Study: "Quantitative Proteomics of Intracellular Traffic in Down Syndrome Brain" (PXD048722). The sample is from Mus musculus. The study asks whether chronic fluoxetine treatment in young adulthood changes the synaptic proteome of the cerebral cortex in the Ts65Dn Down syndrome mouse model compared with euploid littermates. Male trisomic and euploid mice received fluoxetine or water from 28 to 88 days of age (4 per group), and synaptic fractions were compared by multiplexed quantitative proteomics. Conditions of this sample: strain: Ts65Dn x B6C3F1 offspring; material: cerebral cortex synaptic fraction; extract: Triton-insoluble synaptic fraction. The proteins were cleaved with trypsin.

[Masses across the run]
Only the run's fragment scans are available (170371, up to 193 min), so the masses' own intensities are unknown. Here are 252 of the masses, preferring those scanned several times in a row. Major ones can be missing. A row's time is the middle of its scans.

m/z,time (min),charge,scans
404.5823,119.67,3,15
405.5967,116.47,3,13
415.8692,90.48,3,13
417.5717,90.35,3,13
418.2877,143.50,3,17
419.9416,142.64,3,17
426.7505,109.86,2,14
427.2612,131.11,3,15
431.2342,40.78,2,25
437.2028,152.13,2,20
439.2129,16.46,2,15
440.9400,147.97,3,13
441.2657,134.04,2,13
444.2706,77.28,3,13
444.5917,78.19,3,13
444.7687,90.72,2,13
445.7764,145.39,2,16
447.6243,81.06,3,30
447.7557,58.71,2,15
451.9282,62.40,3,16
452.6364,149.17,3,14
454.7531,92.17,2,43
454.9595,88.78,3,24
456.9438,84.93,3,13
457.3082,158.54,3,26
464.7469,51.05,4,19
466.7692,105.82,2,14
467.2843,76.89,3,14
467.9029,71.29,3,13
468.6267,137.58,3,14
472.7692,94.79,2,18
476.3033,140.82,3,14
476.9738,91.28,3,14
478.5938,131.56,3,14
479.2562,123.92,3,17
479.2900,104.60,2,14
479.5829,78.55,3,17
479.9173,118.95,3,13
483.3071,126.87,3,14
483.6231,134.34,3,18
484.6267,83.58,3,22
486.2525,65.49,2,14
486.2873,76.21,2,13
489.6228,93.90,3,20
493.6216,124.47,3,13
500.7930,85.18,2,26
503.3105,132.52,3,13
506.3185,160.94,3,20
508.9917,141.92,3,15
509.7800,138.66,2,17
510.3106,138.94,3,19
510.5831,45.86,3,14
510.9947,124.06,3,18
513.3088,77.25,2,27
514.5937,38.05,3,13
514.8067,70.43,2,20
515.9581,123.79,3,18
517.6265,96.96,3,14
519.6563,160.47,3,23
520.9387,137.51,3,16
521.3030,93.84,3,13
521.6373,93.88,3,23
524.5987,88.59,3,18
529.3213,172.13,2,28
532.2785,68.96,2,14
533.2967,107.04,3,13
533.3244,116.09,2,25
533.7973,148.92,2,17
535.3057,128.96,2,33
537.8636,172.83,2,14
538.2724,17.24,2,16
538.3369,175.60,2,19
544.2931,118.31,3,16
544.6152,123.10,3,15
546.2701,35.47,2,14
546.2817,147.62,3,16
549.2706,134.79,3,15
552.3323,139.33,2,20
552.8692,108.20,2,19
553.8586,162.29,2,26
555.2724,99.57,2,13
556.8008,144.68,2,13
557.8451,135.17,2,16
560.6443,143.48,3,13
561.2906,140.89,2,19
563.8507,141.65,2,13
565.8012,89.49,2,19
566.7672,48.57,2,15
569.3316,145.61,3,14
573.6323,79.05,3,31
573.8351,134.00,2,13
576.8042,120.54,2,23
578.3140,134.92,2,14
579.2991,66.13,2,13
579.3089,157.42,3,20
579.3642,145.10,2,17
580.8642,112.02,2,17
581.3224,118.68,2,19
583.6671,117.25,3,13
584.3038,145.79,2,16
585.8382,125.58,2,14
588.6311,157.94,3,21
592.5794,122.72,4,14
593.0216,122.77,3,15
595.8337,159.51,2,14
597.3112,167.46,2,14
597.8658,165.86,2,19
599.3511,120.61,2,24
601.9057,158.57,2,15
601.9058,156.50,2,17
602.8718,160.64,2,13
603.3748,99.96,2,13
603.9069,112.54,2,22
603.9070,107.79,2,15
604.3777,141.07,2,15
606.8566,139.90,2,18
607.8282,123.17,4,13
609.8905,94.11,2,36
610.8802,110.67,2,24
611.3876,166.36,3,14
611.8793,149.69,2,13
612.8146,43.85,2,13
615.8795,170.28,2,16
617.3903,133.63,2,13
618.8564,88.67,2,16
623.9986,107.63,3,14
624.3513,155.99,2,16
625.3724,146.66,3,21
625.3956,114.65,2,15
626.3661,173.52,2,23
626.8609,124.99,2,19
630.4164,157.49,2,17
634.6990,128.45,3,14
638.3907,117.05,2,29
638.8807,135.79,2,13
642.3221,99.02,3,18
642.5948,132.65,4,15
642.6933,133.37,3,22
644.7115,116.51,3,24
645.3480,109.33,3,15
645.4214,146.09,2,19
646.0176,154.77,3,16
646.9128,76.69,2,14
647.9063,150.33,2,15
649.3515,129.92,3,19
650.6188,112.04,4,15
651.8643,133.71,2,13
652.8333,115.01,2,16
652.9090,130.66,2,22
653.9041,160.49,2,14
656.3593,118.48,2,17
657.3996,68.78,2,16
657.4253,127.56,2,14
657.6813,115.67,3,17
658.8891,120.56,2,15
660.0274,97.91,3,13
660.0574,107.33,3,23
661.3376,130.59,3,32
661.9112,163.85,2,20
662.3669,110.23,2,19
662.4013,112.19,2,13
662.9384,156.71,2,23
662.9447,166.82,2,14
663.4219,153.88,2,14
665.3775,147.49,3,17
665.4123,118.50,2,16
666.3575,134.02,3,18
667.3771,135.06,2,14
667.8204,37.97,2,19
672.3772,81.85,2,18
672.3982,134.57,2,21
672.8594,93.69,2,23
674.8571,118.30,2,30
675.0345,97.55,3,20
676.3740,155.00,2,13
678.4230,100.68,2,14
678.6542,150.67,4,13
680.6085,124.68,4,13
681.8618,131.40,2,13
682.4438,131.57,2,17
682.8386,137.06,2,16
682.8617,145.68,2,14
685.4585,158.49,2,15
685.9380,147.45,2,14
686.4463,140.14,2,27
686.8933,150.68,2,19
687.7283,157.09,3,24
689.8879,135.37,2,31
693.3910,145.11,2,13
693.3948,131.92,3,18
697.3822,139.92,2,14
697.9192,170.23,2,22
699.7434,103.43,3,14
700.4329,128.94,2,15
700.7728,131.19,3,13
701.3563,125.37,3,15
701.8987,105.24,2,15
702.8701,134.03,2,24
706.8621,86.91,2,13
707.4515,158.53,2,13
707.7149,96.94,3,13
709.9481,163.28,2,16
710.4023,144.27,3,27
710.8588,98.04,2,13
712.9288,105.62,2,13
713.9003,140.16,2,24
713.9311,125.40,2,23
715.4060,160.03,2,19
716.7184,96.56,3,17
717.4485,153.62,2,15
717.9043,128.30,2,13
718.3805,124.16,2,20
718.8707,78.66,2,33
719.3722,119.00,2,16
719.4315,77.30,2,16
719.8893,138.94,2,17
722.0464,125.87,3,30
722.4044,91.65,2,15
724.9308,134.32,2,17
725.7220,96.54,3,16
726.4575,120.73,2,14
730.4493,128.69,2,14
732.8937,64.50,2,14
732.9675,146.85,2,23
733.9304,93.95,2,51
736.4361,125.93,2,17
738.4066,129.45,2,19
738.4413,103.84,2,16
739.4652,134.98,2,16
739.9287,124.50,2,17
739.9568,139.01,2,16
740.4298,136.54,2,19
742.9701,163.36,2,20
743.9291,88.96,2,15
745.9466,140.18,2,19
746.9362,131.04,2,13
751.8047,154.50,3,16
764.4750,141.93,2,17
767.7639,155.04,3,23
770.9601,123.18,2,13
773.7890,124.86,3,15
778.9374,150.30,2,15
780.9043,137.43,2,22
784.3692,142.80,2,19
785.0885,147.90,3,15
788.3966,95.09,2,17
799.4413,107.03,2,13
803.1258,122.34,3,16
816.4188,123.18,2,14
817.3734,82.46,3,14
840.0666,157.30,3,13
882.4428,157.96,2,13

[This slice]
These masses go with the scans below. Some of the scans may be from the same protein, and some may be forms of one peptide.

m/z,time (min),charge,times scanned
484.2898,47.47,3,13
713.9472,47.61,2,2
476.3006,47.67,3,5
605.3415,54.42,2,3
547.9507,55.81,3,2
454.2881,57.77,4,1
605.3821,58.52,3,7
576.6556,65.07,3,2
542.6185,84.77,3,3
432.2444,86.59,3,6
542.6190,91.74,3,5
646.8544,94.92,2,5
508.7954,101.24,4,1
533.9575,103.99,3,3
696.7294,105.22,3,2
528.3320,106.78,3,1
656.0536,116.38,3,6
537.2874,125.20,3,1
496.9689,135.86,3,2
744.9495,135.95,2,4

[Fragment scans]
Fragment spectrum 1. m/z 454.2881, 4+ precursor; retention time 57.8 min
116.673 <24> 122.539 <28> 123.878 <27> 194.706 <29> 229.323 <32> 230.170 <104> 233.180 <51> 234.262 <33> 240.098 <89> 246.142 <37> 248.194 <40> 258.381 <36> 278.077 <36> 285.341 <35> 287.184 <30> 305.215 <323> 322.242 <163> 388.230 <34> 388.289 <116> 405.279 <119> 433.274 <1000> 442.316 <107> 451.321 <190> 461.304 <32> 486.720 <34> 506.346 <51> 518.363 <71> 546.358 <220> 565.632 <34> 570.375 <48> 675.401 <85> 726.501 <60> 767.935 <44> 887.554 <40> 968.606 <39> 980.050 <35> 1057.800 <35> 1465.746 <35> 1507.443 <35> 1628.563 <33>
Best candidate: [TMTpro]-QIEQQK[TMTpro]K[TMTpro]
P(correct): 0.99
Runners-up: -
Protein: V-type proton ATPase subunit E 1 (Atp6v1e1, P50518) (or a close relative)
Matched peaks:
- b1, 433.274
- whole tag, 305.215
- b2, 546.358
- y1, 451.321
- a1, 405.279
- y2++, 442.316
- b3, 675.401
- a2, 518.363
- y3++, 506.346
- y4++, 570.375

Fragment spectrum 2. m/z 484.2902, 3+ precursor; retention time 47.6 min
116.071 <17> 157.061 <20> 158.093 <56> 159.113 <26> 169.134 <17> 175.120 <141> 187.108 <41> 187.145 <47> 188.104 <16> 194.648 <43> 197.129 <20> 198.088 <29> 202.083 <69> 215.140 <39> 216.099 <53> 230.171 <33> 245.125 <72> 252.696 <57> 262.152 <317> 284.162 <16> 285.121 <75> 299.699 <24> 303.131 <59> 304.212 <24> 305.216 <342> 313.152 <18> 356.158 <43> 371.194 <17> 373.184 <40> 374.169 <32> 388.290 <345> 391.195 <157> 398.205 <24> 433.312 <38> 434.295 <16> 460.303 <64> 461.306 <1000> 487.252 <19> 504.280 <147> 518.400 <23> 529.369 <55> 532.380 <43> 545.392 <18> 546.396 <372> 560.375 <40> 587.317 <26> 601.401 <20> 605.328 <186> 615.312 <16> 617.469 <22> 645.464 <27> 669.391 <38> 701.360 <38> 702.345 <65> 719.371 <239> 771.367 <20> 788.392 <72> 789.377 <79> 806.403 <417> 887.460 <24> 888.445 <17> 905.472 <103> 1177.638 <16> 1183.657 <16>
Best candidate: IK[TMTpro]VSNTLESR
P(correct): 0.99
Runners-up: -
Protein: V-type proton ATPase subunit E 1 (Atp6v1e1, P50518) (or a close relative)
Matched peaks:
- y7, 806.403
- b2, 546.396
- whole tag, 305.216
- y2, 262.152
- y6, 719.371
- y5, 605.328
- y3, 391.195
- y4, 504.280
- y1, 175.120
- y8, 905.472
- y7-NH3, 789.377
- internal-SNT-H2O, 285.121
- y7-H2O, 788.392
- y2-NH3, 245.125
- internal-SN, 202.083
- y6-NH3, 702.345
- internal-SNT, 303.131
- y1-NH3, 158.093
- b2-NH3, 529.369
- internal-NT, 216.099
- internal-TL-CO, 187.145
- internal-K[TMTpro]V, 532.380
- internal-VS, 187.108
- y3-H2O, 373.184
- internal-TL, 215.140
- y6-H2O, 701.360
- y9++, 669.391
- y3-NH3, 374.169
- internal-NT-H2O, 198.088
- b3, 645.464
- internal-VS-CO, 159.113
- y5-H2O, 587.317
- y8-H2O, 887.460
- a2, 518.400
- a3, 617.469
- internal-TL-H2O, 197.129
- y4-NH3, 487.252
- y8-NH3, 888.445
- internal-NT-CO, 188.104

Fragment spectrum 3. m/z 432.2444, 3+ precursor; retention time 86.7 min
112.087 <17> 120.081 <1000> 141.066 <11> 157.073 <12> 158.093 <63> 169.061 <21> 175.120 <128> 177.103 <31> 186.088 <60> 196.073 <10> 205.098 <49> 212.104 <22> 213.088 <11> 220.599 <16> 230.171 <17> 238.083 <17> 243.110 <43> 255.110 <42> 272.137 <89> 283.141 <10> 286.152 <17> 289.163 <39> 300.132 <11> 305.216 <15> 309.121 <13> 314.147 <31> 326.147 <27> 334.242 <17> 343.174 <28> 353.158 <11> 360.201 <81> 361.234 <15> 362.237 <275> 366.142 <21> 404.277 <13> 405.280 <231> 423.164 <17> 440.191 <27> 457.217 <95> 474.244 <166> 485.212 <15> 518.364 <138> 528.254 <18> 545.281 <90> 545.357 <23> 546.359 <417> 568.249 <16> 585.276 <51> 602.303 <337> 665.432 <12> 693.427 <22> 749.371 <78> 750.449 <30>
Best candidate: [TMTpro]-GALFGANANR
P(correct): 0.99
Runners-up: -
Protein: V-type proton ATPase subunit E 1 (Atp6v1e1, P50518)
Matched peaks:
- imm F, 120.081
- b3, 546.359
- y6, 602.303
- b1, 362.237
- a2, 405.280
- y4, 474.244
- a3, 518.364
- y1, 175.120
- y4-NH3, 457.217
- y5, 545.281
- y2-NH3, 272.137
- y3, 360.201
- y7, 749.371
- y1-NH3, 158.093
- internal-AN, 186.088
- y6-NH3, 585.276
- internal-FG, 205.098
- internal-GAN, 243.110
- y2, 289.163
- internal-FG-CO, 177.103
- internal-GANA, 314.147
- b5, 750.449
- y3-NH3, 343.174
- b4, 693.427
- y5-NH3, 528.254
- imm R-NH3, 112.087
- a1, 334.242
- whole tag, 305.216
- a4, 665.432
- internal-NAN, 300.132

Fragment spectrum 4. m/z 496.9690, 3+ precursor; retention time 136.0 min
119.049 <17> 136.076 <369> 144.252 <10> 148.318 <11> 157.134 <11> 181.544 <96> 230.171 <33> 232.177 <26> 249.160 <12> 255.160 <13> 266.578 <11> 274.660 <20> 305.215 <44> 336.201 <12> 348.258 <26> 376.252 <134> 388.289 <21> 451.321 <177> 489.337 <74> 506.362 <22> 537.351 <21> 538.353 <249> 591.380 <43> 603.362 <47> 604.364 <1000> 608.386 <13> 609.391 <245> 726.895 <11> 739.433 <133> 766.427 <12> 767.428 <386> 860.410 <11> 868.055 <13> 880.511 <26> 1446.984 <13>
Best candidate: [TMTpro]-ALDYIASK[TMTpro]
P(correct): 0.99
Runners-up: -
Protein: Alpha-actinin-2 (Actn2, Q9JI91)
Matched peaks:
- b3, 604.364
- b4, 767.428
- imm Y, 136.076
- y2, 538.353
- y3, 609.391
- y1, 451.321
- b1, 376.252
- a4, 739.433
- b2, 489.337
- whole tag, 305.215
- y3-H2O, 591.380
- a1, 348.258
- b5, 880.511

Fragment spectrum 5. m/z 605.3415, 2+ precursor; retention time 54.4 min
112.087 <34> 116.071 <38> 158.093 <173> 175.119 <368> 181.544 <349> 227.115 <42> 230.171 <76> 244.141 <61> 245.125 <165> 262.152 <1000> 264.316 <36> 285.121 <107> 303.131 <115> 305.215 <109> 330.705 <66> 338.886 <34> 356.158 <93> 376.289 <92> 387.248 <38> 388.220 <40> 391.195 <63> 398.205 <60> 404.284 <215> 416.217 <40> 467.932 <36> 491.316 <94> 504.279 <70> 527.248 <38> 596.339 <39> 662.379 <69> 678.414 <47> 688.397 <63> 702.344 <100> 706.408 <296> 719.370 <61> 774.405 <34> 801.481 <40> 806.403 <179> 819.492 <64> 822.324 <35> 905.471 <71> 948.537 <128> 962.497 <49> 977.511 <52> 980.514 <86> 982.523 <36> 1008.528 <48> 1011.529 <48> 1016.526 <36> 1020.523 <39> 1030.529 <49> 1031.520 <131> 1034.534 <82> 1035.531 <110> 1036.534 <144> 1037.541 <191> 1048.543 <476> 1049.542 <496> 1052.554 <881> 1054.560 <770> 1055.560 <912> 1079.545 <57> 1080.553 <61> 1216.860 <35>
Compared with scan 2, the neutral mass is about 241.18 Da lighter. Recurring here: that scan's y1, y2, y3, y4, y6 and y7. Moved by the same mass: scan 2's b3 to 404.284 (b1 here).
Best candidate: [TMTpro]-VSNTLESR
P(correct): 0.99
Runners-up: -
Protein: V-type proton ATPase subunit E 1 (Atp6v1e1, P50518) (or a close relative)
Matched peaks:
- y2, 262.152
- y1, 175.119
- b4, 706.408
- b1, 404.284
- y7, 806.403
- y1-NH3, 158.093
- y2-NH3, 245.125
- b6, 948.537
- internal-SNT, 303.131
- whole tag, 305.215
- internal-SNT-H2O, 285.121
- y6-NH3, 702.344
- b2, 491.316
- a1, 376.289
- y4, 504.279
- b5, 819.492
- b4-H2O, 688.397
- y3, 391.195
- y6, 719.370
- y2-H2O, 244.141
- a4, 678.414
- internal-SNTL, 416.217
- b5-H2O, 801.481
- precursor-H2O++, 596.339
- imm R-NH3, 112.087

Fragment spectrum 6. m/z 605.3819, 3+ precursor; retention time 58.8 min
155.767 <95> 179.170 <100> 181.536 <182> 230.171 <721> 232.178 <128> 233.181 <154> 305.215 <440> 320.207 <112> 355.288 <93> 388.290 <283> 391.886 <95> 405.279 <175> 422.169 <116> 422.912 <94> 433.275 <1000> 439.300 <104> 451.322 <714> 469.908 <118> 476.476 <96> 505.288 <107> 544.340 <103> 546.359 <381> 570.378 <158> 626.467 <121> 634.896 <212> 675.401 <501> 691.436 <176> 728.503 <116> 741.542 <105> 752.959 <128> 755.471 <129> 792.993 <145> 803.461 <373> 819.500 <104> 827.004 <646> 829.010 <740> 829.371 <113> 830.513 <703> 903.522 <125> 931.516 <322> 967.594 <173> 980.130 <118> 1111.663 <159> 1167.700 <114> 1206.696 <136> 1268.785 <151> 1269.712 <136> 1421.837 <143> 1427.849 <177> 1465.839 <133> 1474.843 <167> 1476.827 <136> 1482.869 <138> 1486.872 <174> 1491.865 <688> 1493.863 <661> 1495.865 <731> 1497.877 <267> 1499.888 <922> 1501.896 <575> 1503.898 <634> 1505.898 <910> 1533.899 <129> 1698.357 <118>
The same neutral mass as scan 1, in a different charge state. Recurring here: scan 1's b1, b2, b3, y1 and y4++.
Best candidate: [TMTpro]-QIEQQK[TMTpro]K[TMTpro]
P(correct): 0.99
Runners-up: -
Protein: V-type proton ATPase subunit E 1 (Atp6v1e1, P50518) (or a close relative)
Matched peaks:
- b1, 433.275
- y1, 451.322
- b3, 675.401
- whole tag, 305.215
- b2, 546.359
- b4, 803.461
- b5, 931.516
- y5++, 634.896
- y6++, 691.436
- a1, 405.279
- y4++, 570.378
- y5, 1268.785
- a5, 903.522

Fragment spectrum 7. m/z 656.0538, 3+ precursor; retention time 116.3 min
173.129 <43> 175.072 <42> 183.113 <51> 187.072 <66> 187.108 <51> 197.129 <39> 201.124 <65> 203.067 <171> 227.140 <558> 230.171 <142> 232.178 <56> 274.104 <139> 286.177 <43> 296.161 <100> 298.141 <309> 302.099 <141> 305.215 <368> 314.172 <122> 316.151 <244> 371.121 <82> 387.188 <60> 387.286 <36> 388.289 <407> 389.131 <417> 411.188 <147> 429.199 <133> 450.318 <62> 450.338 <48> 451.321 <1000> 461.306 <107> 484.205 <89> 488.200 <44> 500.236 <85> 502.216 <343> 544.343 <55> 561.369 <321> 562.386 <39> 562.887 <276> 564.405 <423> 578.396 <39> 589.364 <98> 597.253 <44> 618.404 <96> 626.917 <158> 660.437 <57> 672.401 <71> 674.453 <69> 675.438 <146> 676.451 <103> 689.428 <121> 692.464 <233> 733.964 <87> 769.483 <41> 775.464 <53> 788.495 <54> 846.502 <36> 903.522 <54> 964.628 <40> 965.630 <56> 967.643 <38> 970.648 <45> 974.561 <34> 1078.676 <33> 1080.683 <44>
Best candidate: [Acetyl]-ALSDADVQK[TMTpro]QIK[TMTpro]
P(correct): 0.99
Runners-up: -
Protein: V-type proton ATPase subunit E 1 (Atp6v1e1, P50518)
Matched peaks:
- y1, 451.321
- b2, 227.140
- y2, 564.405
- internal-SDAD, 389.131
- whole tag, 305.215
- internal-QK[TMTpro], 561.369
- internal-LSD-H2O, 298.141
- y4++, 562.887
- internal-LSD, 316.151
- y3, 692.464
- internal-SD, 203.067
- y5++, 626.917
- b4-H2O, 411.188
- y3-NH3, 675.438
- internal-DAD, 302.099
- internal-SDA, 274.104
- b4, 429.199
- b3, 314.172
- internal-QK[TMTpro]Q, 689.428
- y6++, 676.451
- b3-H2O, 296.161
- y5-NH3++, 618.404
- y7++, 733.964
- b5, 500.236
- y3-H2O, 674.453
- internal-DA, 187.072
- internal-LS, 201.124
- internal-LSDA, 387.188
- internal-VQK[TMTpro], 660.437
- internal-VQK[TMTpro]Q, 788.495
- internal-DVQK[TMTpro], 775.464
- internal-LS-H2O, 183.113
- b6-H2O, 597.253
- internal-LS-CO, 173.129
- a3, 286.177
- internal-SD-CO, 175.072
- y8++, 769.483

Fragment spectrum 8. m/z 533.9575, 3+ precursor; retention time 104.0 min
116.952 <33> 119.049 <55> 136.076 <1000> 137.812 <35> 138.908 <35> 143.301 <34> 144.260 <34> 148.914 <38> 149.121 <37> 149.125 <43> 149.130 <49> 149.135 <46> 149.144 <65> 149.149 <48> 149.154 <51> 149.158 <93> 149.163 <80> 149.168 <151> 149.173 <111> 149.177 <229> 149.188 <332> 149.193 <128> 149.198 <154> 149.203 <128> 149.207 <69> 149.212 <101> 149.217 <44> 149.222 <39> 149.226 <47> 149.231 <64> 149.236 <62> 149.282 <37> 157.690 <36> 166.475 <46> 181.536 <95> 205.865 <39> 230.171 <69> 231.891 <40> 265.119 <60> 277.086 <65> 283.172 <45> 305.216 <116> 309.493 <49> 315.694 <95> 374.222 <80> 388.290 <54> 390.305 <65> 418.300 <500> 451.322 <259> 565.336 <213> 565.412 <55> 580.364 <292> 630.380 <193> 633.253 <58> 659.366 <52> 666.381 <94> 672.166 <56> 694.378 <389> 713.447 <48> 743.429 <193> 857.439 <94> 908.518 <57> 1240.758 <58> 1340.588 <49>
Best candidate: [TMTpro]-IM[Oxidation]EYYEK[TMTpro]
P(correct): 0.99
Runners-up: -
Protein: V-type proton ATPase subunit E 1 (Atp6v1e1, P50518)
Matched peaks:
- imm Y, 136.076
- b1, 418.300
- b3, 694.378
- y2, 580.364
- y1, 451.322
- b2, 565.336
- b3-CH4SO, 630.380
- y3, 743.429
- whole tag, 305.216
- a3, 666.381
- b4, 857.439
- a1, 390.305
- internal-M[Oxidation]E, 277.086

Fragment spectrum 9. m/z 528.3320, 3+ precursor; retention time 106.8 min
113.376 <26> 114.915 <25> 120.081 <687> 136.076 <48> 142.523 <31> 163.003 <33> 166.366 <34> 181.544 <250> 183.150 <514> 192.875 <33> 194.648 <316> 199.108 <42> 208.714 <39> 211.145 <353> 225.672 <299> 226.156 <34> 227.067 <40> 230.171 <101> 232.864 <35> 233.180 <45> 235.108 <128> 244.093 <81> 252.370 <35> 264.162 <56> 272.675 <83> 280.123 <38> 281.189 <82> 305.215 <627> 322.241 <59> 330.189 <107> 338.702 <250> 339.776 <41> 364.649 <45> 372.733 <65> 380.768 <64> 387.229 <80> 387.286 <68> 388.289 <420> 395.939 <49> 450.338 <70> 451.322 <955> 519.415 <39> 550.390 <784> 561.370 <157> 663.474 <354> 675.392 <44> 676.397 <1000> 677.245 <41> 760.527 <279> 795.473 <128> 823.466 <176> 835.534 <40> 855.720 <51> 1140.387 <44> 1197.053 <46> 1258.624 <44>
Best candidate: K[TMTpro]QDFPLVK[TMTpro]
P(correct): 0.85
Runners-up: -
Protein: V-type proton ATPase subunit E 1 (Atp6v1e1, P50518)
Matched peaks:
- b3, 676.397
- y1, 451.322
- y2, 550.390
- imm F, 120.081
- whole tag, 305.215
- internal-PL-CO, 183.150
- y3, 663.474
- internal-PL, 211.145
- y4, 760.527
- b3++, 338.702
- b4, 823.466
- b2, 561.370
- a4, 795.473
- b3-NH3++, 330.189
- b2-NH3++, 272.675
- b2++, 281.189
- internal-QD, 244.093
- y4++, 380.768

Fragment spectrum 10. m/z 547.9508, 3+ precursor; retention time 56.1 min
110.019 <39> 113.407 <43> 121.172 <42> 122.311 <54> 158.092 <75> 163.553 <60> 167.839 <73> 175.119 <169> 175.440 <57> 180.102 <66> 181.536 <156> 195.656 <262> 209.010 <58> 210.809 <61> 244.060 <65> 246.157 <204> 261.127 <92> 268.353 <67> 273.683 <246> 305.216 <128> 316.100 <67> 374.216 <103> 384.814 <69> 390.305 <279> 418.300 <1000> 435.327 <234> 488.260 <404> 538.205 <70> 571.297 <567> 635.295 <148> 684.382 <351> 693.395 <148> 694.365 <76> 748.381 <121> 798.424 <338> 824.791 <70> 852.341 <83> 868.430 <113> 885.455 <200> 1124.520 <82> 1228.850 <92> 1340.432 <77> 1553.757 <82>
Best candidate: [TMTpro]-IQM[Oxidation]SNLM[Oxidation]NQAR
P(correct): 0.99
Runners-up: -
Protein: V-type proton ATPase subunit E 1 (Atp6v1e1, P50518)
Matched peaks:
- b1, 418.300
- y5-CH4SO, 571.297
- y4, 488.260
- y6-CH4SO, 684.382
- y7-CH4SO, 798.424
- a1, 390.305
- y2, 246.157
- y8-CH4SO, 885.455
- y1, 175.119
- b3, 693.395
- y5, 635.295
- whole tag, 305.216
- y6, 748.381
- y3, 374.216
- y1-NH3, 158.092

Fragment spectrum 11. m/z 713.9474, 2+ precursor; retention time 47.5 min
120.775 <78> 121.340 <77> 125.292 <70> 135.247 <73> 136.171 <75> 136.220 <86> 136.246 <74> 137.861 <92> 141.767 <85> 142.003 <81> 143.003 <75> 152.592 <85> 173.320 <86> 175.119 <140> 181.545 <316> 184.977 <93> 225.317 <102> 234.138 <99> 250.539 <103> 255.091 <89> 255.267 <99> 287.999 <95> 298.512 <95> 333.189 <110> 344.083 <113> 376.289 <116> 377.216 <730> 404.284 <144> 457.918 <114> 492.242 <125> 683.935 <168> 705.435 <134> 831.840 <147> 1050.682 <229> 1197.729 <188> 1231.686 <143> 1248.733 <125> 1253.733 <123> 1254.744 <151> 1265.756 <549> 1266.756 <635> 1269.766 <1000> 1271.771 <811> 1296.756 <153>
Best candidate: [TMTpro]-VVK[TMTpro]DTTR
P(correct): 0.95
Runners-up: -
Protein: V-type proton ATPase subunit E 1 (Atp6v1e1, P50518)
Matched peaks:
- y3, 377.216
- b4, 1050.682
- b1, 404.284
- y1, 175.119
- precursor-NH3++, 705.435
- y4, 492.242
- a1, 376.289

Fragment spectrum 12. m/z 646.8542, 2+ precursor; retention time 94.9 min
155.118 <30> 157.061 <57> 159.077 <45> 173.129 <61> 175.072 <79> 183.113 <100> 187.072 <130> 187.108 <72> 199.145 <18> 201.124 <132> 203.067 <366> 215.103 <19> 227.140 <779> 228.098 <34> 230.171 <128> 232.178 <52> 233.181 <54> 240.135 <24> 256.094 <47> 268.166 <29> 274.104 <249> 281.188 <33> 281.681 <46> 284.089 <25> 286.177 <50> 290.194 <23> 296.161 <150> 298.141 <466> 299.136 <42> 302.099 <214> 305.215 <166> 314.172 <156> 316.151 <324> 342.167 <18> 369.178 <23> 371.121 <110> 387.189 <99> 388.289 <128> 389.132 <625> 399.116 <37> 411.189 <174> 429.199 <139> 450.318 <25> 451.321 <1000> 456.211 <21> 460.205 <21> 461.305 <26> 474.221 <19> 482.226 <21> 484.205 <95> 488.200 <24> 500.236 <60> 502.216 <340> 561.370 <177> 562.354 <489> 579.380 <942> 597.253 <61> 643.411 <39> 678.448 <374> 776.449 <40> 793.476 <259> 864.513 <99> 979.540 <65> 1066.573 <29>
Compared with scan 7, this peptide measures about 673.45 Da lighter. The peaks in common include scan 7's b2, b3, b4, b5 and y1.
Best candidate: [Acetyl]-ALSDADVQK[TMTpro]
P(correct): 0.99
Runners-up: -
Protein: V-type proton ATPase subunit E 1 (Atp6v1e1, P50518)
Matched peaks:
- y1, 451.321
- y2, 579.380
- b2, 227.140
- internal-SDAD, 389.132
- y2-NH3, 562.354
- internal-LSD-H2O, 298.141
- y3, 678.448
- internal-SD, 203.067
- internal-LSD, 316.151
- y4, 793.476
- internal-SDA, 274.104
- internal-DAD, 302.099
- y2-H2O, 561.370
- b4-H2O, 411.189
- whole tag, 305.215
- b3, 314.172
- b3-H2O, 296.161
- b4, 429.199
- internal-LS, 201.124
- internal-DA, 187.072
- internal-LS-H2O, 183.113
- y5, 864.513
- internal-LSDA, 387.189
- internal-SD-CO, 175.072
- internal-DV-CO, 187.108
- y6, 979.540
- internal-LS-CO, 173.129
- b6-H2O, 597.253
- b5, 500.236
- a3, 286.177
- internal-SDA-H2O, 256.094
- internal-DA-CO, 159.077
- y4-NH3, 776.449
- y7, 1066.573
- b5-H2O, 482.226
- internal-DV, 215.103
- a2, 199.145

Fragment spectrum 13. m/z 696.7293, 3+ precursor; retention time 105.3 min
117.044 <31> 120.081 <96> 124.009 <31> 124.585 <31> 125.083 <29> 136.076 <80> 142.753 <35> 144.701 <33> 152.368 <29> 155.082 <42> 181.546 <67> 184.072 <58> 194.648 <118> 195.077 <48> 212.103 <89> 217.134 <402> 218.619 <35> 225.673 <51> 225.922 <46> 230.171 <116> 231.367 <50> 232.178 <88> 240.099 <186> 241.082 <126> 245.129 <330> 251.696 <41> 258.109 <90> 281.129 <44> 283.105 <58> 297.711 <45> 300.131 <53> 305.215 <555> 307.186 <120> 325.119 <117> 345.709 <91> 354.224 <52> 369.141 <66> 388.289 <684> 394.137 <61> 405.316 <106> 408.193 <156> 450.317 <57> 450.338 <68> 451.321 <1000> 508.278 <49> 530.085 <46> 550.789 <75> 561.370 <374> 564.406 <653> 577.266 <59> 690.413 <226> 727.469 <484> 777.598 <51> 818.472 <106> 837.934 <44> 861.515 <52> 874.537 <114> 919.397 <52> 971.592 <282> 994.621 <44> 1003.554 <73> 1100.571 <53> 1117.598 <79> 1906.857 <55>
Best candidate: K[TMTpro]QEQANNPFYIK[TMTpro]
P(correct): 0.98
Runners-up: -
Protein: AP-3 complex subunit delta-1 (Ap3d1, O54774)
Matched peaks:
- y1, 451.321
- y2, 564.406
- whole tag, 305.215
- y3, 727.469
- internal-PF-CO, 217.134
- b2, 561.370
- internal-PF, 245.129
- y5, 971.592
- b3, 690.413
- internal-QE-H2O, 240.099
- internal-PFY, 408.193
- y4, 874.537
- a1, 405.316
- b4, 818.472
- imm F, 120.081
- b3++, 345.709
- internal-QE, 258.109
- internal-NP, 212.103
- imm Y, 136.076
- b7, 1117.598
- b7-NH3++, 550.789
- b6, 1003.554
- b7-NH3, 1100.571
- internal-ANN, 300.131

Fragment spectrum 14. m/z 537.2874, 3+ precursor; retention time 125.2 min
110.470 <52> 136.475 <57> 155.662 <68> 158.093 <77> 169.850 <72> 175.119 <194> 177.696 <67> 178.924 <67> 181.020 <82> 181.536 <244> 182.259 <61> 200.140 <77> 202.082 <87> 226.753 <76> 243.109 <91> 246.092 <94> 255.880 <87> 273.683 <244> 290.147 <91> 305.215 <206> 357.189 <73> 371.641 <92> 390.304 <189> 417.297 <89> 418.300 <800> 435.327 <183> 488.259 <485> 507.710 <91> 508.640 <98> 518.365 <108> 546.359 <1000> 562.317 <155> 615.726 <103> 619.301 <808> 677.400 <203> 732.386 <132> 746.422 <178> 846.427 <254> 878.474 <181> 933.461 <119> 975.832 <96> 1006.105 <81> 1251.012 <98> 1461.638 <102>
Against scan 10, this peptide measures about 31.99 Da lighter. The peaks in common include that scan's b1, y1 and y4.
Best candidate: [TMTpro]-IQMSNLMNQAR
P(correct): 0.99
Runners-up: -
Protein: V-type proton ATPase subunit E 1 (Atp6v1e1, P50518)
Matched peaks:
- b2, 546.359
- y5, 619.301
- b1, 418.300
- y4, 488.259
- y7, 846.427
- whole tag, 305.215
- b3, 677.400
- y1, 175.119
- a1, 390.304
- b5, 878.474
- b4-H2O, 746.422
- y6, 732.386
- y8, 933.461
- a2, 518.365
- internal-MN, 246.092
- internal-NQ, 243.109
- internal-SN, 202.082
- y1-NH3, 158.093
- y3-NH3, 357.189

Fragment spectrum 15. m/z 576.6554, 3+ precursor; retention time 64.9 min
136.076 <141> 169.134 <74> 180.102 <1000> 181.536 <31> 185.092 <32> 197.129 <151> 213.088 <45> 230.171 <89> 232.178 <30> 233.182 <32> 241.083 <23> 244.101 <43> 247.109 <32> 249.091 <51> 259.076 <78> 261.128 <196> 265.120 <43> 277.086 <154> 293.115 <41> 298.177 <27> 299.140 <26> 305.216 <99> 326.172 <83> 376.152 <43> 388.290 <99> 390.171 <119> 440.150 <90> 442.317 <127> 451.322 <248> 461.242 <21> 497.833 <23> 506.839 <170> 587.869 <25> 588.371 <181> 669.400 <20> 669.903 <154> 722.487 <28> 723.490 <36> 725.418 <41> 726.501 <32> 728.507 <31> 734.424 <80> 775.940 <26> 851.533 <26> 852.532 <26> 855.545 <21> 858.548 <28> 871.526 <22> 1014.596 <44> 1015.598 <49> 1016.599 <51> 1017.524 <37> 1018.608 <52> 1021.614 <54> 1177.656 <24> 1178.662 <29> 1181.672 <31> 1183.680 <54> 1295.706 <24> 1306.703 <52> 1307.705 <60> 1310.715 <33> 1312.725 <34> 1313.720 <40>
Best candidate: IM[Oxidation]EYYEK[TMTpro]K[TMTpro]
P(correct): 0.99
Runners-up: -
Protein: V-type proton ATPase subunit E 1 (Atp6v1e1, P50518)
Matched peaks:
- y1, 451.322
- b2, 261.128
- y4++, 588.371
- y3++, 506.839
- y5++, 669.903
- b2-CH4SO, 197.129
- imm Y, 136.076
- y2++, 442.317
- b3, 390.171
- whole tag, 305.216
- internal-M[Oxidation]EY, 440.150
- b3-CH4SO, 326.172
- y6++, 734.424
- y6-H2O++, 725.418
- y3-H2O++, 497.833

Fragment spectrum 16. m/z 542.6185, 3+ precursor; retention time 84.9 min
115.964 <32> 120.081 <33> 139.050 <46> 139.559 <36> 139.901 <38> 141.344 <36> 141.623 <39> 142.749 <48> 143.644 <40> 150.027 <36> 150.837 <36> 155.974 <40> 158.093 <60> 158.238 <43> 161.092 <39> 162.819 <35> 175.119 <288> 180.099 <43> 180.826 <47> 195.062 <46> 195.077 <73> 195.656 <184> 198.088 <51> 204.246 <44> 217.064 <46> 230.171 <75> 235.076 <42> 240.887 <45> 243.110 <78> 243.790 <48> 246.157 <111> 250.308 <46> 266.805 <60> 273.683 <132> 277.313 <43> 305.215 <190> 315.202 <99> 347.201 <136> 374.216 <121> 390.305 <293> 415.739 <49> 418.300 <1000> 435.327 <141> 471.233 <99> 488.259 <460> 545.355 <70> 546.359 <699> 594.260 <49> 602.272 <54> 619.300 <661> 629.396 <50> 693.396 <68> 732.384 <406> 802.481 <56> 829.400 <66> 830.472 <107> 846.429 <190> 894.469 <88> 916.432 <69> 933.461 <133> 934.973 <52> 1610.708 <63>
Relative to scan 10, this peptide measures about 16.00 Da lighter. Recurring here: that scan's b1, b3, y1, y2, y3 and y4. Shifted by that mass: that scan's y5 to 619.300, y6 to 732.384.
Best candidate: [TMTpro]-IQM[Oxidation]SNLMNQAR
P(correct): 0.99
Runners-up: -
Protein: V-type proton ATPase subunit E 1 (Atp6v1e1, P50518)
Matched peaks:
- b1, 418.300
- b2, 546.359
- y5, 619.300
- y4, 488.259
- y6, 732.384
- a1, 390.305
- y1, 175.119
- y7, 846.429
- whole tag, 305.215
- y8, 933.461
- y3, 374.216
- y2, 246.157
- b5-CH4SO, 830.472
- y4-NH3, 471.233
- b5, 894.469
- internal-NQ, 243.110
- y8-NH3, 916.432
- b3, 693.396
- y7-NH3, 829.400
- y1-NH3, 158.093
- y5-NH3, 602.272
- b3-CH4SO, 629.396
- internal-M[Oxidation]S-H2O, 217.064
- internal-M[Oxidation]S, 235.076

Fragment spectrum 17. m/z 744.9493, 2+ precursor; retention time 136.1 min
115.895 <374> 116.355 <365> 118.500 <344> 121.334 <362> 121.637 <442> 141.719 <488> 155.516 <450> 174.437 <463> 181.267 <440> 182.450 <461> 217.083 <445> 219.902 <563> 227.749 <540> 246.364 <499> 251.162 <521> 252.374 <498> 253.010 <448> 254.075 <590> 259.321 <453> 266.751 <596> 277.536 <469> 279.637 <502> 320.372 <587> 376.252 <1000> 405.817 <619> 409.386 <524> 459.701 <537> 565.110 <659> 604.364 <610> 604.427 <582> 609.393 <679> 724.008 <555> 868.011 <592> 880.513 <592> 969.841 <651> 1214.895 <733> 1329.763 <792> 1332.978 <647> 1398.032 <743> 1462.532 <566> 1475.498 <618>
Same neutral mass as scan 4, in a different charge state and at about the same time. The peaks in common include that scan's b1, b3, b5 and y3.
Best candidate: [TMTpro]-ALDYIASK[TMTpro]
P(correct): 0.90
Runners-up: -
Protein: Alpha-actinin-2 (Actn2, Q9JI91)
Matched peaks:
- b1, 376.252
- y3, 609.393
- b3, 604.364
- b5, 880.513

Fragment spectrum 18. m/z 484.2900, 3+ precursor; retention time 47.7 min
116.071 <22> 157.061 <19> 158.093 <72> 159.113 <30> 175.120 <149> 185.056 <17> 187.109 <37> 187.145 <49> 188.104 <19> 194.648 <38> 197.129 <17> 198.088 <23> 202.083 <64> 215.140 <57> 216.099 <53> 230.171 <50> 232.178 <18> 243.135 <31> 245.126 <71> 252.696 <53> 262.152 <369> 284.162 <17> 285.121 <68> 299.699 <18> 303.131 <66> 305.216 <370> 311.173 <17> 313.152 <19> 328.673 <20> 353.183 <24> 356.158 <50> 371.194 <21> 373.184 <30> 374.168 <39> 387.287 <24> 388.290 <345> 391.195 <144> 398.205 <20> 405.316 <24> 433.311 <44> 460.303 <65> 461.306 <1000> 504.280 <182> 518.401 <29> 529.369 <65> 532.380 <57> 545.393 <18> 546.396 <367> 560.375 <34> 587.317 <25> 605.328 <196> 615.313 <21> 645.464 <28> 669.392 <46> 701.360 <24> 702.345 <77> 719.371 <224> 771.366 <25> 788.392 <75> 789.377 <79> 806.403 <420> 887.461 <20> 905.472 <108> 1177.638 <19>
Same precursor as scan 2 and at about the same time. The peaks in common include that scan's y2, y3, y4, y5, y6, y7, y8 and y9++.
Best candidate: IK[TMTpro]VSNTLESR
P(correct): 0.99
Runners-up: -
Protein: V-type proton ATPase subunit E 1 (Atp6v1e1, P50518) (or a close relative)
Matched peaks:
- y7, 806.403
- whole tag, 305.216
- y2, 262.152
- b2, 546.396
- y6, 719.371
- y5, 605.328
- y4, 504.280
- y1, 175.120
- y3, 391.195
- y8, 905.472
- y7-NH3, 789.377
- y6-NH3, 702.345
- y7-H2O, 788.392
- y1-NH3, 158.093
- y2-NH3, 245.126
- internal-SNT-H2O, 285.121
- internal-SNT, 303.131
- b2-NH3, 529.369
- internal-SN, 202.083
- internal-K[TMTpro]V, 532.380
- internal-TL, 215.140
- internal-NT, 216.099
- internal-TL-CO, 187.145
- y9++, 669.392
- y3-NH3, 374.168
- internal-VS, 187.109
- internal-LE, 243.135
- internal-VS-CO, 159.113
- y3-H2O, 373.184
- a2, 518.401
- b3, 645.464
- y5-H2O, 587.317
- y6-H2O, 701.360
- internal-NT-H2O, 198.088
- y8-H2O, 887.461
- internal-NT-CO, 188.104
- internal-TL-H2O, 197.129

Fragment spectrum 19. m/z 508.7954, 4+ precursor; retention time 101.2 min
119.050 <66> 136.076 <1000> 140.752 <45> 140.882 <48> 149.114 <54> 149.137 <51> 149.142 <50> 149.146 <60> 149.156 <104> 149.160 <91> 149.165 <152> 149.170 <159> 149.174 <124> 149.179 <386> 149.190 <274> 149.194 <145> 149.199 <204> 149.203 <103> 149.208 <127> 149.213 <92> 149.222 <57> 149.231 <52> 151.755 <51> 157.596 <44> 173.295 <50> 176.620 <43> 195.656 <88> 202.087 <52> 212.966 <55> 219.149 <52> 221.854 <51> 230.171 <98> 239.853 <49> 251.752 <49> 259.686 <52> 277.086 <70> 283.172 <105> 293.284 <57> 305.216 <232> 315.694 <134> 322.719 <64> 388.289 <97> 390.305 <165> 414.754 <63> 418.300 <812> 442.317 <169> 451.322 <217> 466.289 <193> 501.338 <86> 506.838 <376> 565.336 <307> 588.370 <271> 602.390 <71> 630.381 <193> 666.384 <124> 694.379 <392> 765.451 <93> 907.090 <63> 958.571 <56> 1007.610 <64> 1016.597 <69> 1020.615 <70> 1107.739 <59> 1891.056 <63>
Compared with scan 15, this peptide measures about 304.21 Da heavier. The peaks in common include that scan's y1, y2++, y3++ and y4++. Shifted by that mass: scan 15's b2 to 565.336, b3 to 694.379.
Best candidate: [TMTpro]-IM[Oxidation]EYYEK[TMTpro]K[TMTpro]
P(correct): 0.99
Runners-up: -
Protein: V-type proton ATPase subunit E 1 (Atp6v1e1, P50518)
Matched peaks:
- imm Y, 136.076
- b1, 418.300
- b3, 694.379
- y3++, 506.838
- b2, 565.336
- y4++, 588.370
- whole tag, 305.216
- y1, 451.322
- b3-CH4SO, 630.381
- y2++, 442.317
- a1, 390.305
- a3, 666.384
- b2-CH4SO, 501.338
- internal-M[Oxidation]E, 277.086

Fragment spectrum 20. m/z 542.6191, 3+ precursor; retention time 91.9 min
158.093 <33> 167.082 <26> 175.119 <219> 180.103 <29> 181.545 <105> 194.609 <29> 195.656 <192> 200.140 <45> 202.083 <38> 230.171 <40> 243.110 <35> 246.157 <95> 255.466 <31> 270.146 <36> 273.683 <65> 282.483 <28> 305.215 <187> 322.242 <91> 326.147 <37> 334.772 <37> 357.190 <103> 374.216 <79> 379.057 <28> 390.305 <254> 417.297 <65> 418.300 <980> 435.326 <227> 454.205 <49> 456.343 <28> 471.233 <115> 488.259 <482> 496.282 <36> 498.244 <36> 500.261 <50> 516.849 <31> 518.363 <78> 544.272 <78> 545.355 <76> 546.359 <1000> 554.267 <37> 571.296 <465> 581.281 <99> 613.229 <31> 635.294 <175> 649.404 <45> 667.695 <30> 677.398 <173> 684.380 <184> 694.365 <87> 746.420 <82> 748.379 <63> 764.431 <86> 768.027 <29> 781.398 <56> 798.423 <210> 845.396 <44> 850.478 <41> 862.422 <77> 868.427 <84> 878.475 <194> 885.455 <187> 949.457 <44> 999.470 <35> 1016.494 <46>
Same precursor as scan 16, but 7 min later. A modification may sit on another residue here, which would move the fragments between the two sites. Recurring here: scan 16's b1, b2, y1, y2, y3 and y4.
Best candidate: [TMTpro]-IQMSNLM[Oxidation]NQAR
P(correct): 0.99
Runners-up: -
Protein: V-type proton ATPase subunit E 1 (Atp6v1e1, P50518)
Matched peaks:
- b2, 546.359
- b1, 418.300
- y4, 488.259
- y5-CH4SO, 571.296
- a1, 390.305
- y1, 175.119
- y7-CH4SO, 798.423
- b5, 878.475
- y8-CH4SO, 885.455
- whole tag, 305.215
- y6-CH4SO, 684.380
- y5, 635.294
- b3, 677.398
- y4-NH3, 471.233
- y3-NH3, 357.190
- y2, 246.157
- b4, 764.431
- b4-H2O, 746.420
- y3, 374.216
- a2, 518.363
- y7, 862.422
- y6, 748.379
- y9-CH4SO, 1016.494
- a3, 649.404
- y8, 949.457
- y7-NH3, 845.396
- a5, 850.478
- internal-SN, 202.083
- internal-NQ, 243.110
- y1-NH3, 158.093

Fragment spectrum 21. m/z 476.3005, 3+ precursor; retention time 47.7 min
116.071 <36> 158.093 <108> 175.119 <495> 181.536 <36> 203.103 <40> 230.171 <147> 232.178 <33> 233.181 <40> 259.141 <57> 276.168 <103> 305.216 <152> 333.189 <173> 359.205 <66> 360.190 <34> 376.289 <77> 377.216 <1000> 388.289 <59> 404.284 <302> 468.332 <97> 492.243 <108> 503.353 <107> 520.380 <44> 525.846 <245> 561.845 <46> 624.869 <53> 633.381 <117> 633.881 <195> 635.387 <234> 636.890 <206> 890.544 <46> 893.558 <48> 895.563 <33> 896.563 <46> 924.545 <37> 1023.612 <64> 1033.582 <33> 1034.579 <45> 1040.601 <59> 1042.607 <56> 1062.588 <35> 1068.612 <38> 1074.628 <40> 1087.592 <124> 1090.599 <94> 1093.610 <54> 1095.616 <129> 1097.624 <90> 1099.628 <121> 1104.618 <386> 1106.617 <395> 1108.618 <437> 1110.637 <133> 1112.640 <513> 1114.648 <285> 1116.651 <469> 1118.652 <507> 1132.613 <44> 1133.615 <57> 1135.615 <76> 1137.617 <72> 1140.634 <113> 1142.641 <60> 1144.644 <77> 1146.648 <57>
Same neutral mass as scan 11, at another charge and at about the same time. Shared peaks include that scan's b1, y1, y3 and y4.
Best candidate: [TMTpro]-VVK[TMTpro]DTTR
P(correct): 0.99
Runners-up: -
Protein: V-type proton ATPase subunit E 1 (Atp6v1e1, P50518)
Matched peaks:
- y3, 377.216
- y1, 175.119
- b1, 404.284
- b4++, 525.846
- whole tag, 305.216
- y4, 492.243
- y1-NH3, 158.093
- b2, 503.353
- y2, 276.168
- b3++, 468.332
- a1, 376.289
- y3-H2O, 359.205
- y6, 1023.612
- y2-NH3, 259.141
- y5, 924.545
- y3-NH3, 360.190

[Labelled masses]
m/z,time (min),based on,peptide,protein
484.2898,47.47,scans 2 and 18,IK[TMTpro]VSNTLESR,Atp6v1e1 (or a close relative)
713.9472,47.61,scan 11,[TMTpro]-VVK[TMTpro]DTTR,Atp6v1e1
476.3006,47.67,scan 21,[TMTpro]-VVK[TMTpro]DTTR,Atp6v1e1
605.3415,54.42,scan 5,[TMTpro]-VSNTLESR,Atp6v1e1 (or a close relative)
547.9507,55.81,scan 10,[TMTpro]-IQM[Oxidation]SNLM[Oxidation]NQAR,Atp6v1e1
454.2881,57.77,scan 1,[TMTpro]-QIEQQK[TMTpro]K[TMTpro],Atp6v1e1 (or a close relative)
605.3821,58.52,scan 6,[TMTpro]-QIEQQK[TMTpro]K[TMTpro],Atp6v1e1 (or a close relative)
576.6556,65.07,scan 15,IM[Oxidation]EYYEK[TMTpro]K[TMTpro],Atp6v1e1
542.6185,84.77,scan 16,[TMTpro]-IQM[Oxidation]SNLMNQAR,Atp6v1e1
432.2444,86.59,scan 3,[TMTpro]-GALFGANANR,Atp6v1e1
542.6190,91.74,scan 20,[TMTpro]-IQMSNLM[Oxidation]NQAR,Atp6v1e1
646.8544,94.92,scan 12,[Acetyl]-ALSDADVQK[TMTpro],Atp6v1e1
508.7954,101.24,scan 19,[TMTpro]-IM[Oxidation]EYYEK[TMTpro]K[TMTpro],Atp6v1e1
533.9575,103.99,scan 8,[TMTpro]-IM[Oxidation]EYYEK[TMTpro],Atp6v1e1
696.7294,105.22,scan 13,K[TMTpro]QEQANNPFYIK[TMTpro],Ap3d1
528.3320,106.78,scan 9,K[TMTpro]QDFPLVK[TMTpro],Atp6v1e1
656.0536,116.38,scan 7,[Acetyl]-ALSDADVQK[TMTpro]QIK[TMTpro],Atp6v1e1
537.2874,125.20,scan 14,[TMTpro]-IQMSNLMNQAR,Atp6v1e1
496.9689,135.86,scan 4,[TMTpro]-ALDYIASK[TMTpro],Actn2
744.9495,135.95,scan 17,[TMTpro]-ALDYIASK[TMTpro],Actn2

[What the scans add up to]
- Scans 1, 2, 3, 5, 6, 7, 8, 9, 10, 11, 12, 14, 15, 16, 18, 19, 20 and 21: 11 peptides of V-type proton ATPase subunit E 1 (Atp6v1e1, P50518). These scans cover residues 2-13, 53-60, 63-80, 105-111, 138-145, 190-199 and 213-222 of its 226 residues. 3 of the peptides could also come from a close relative.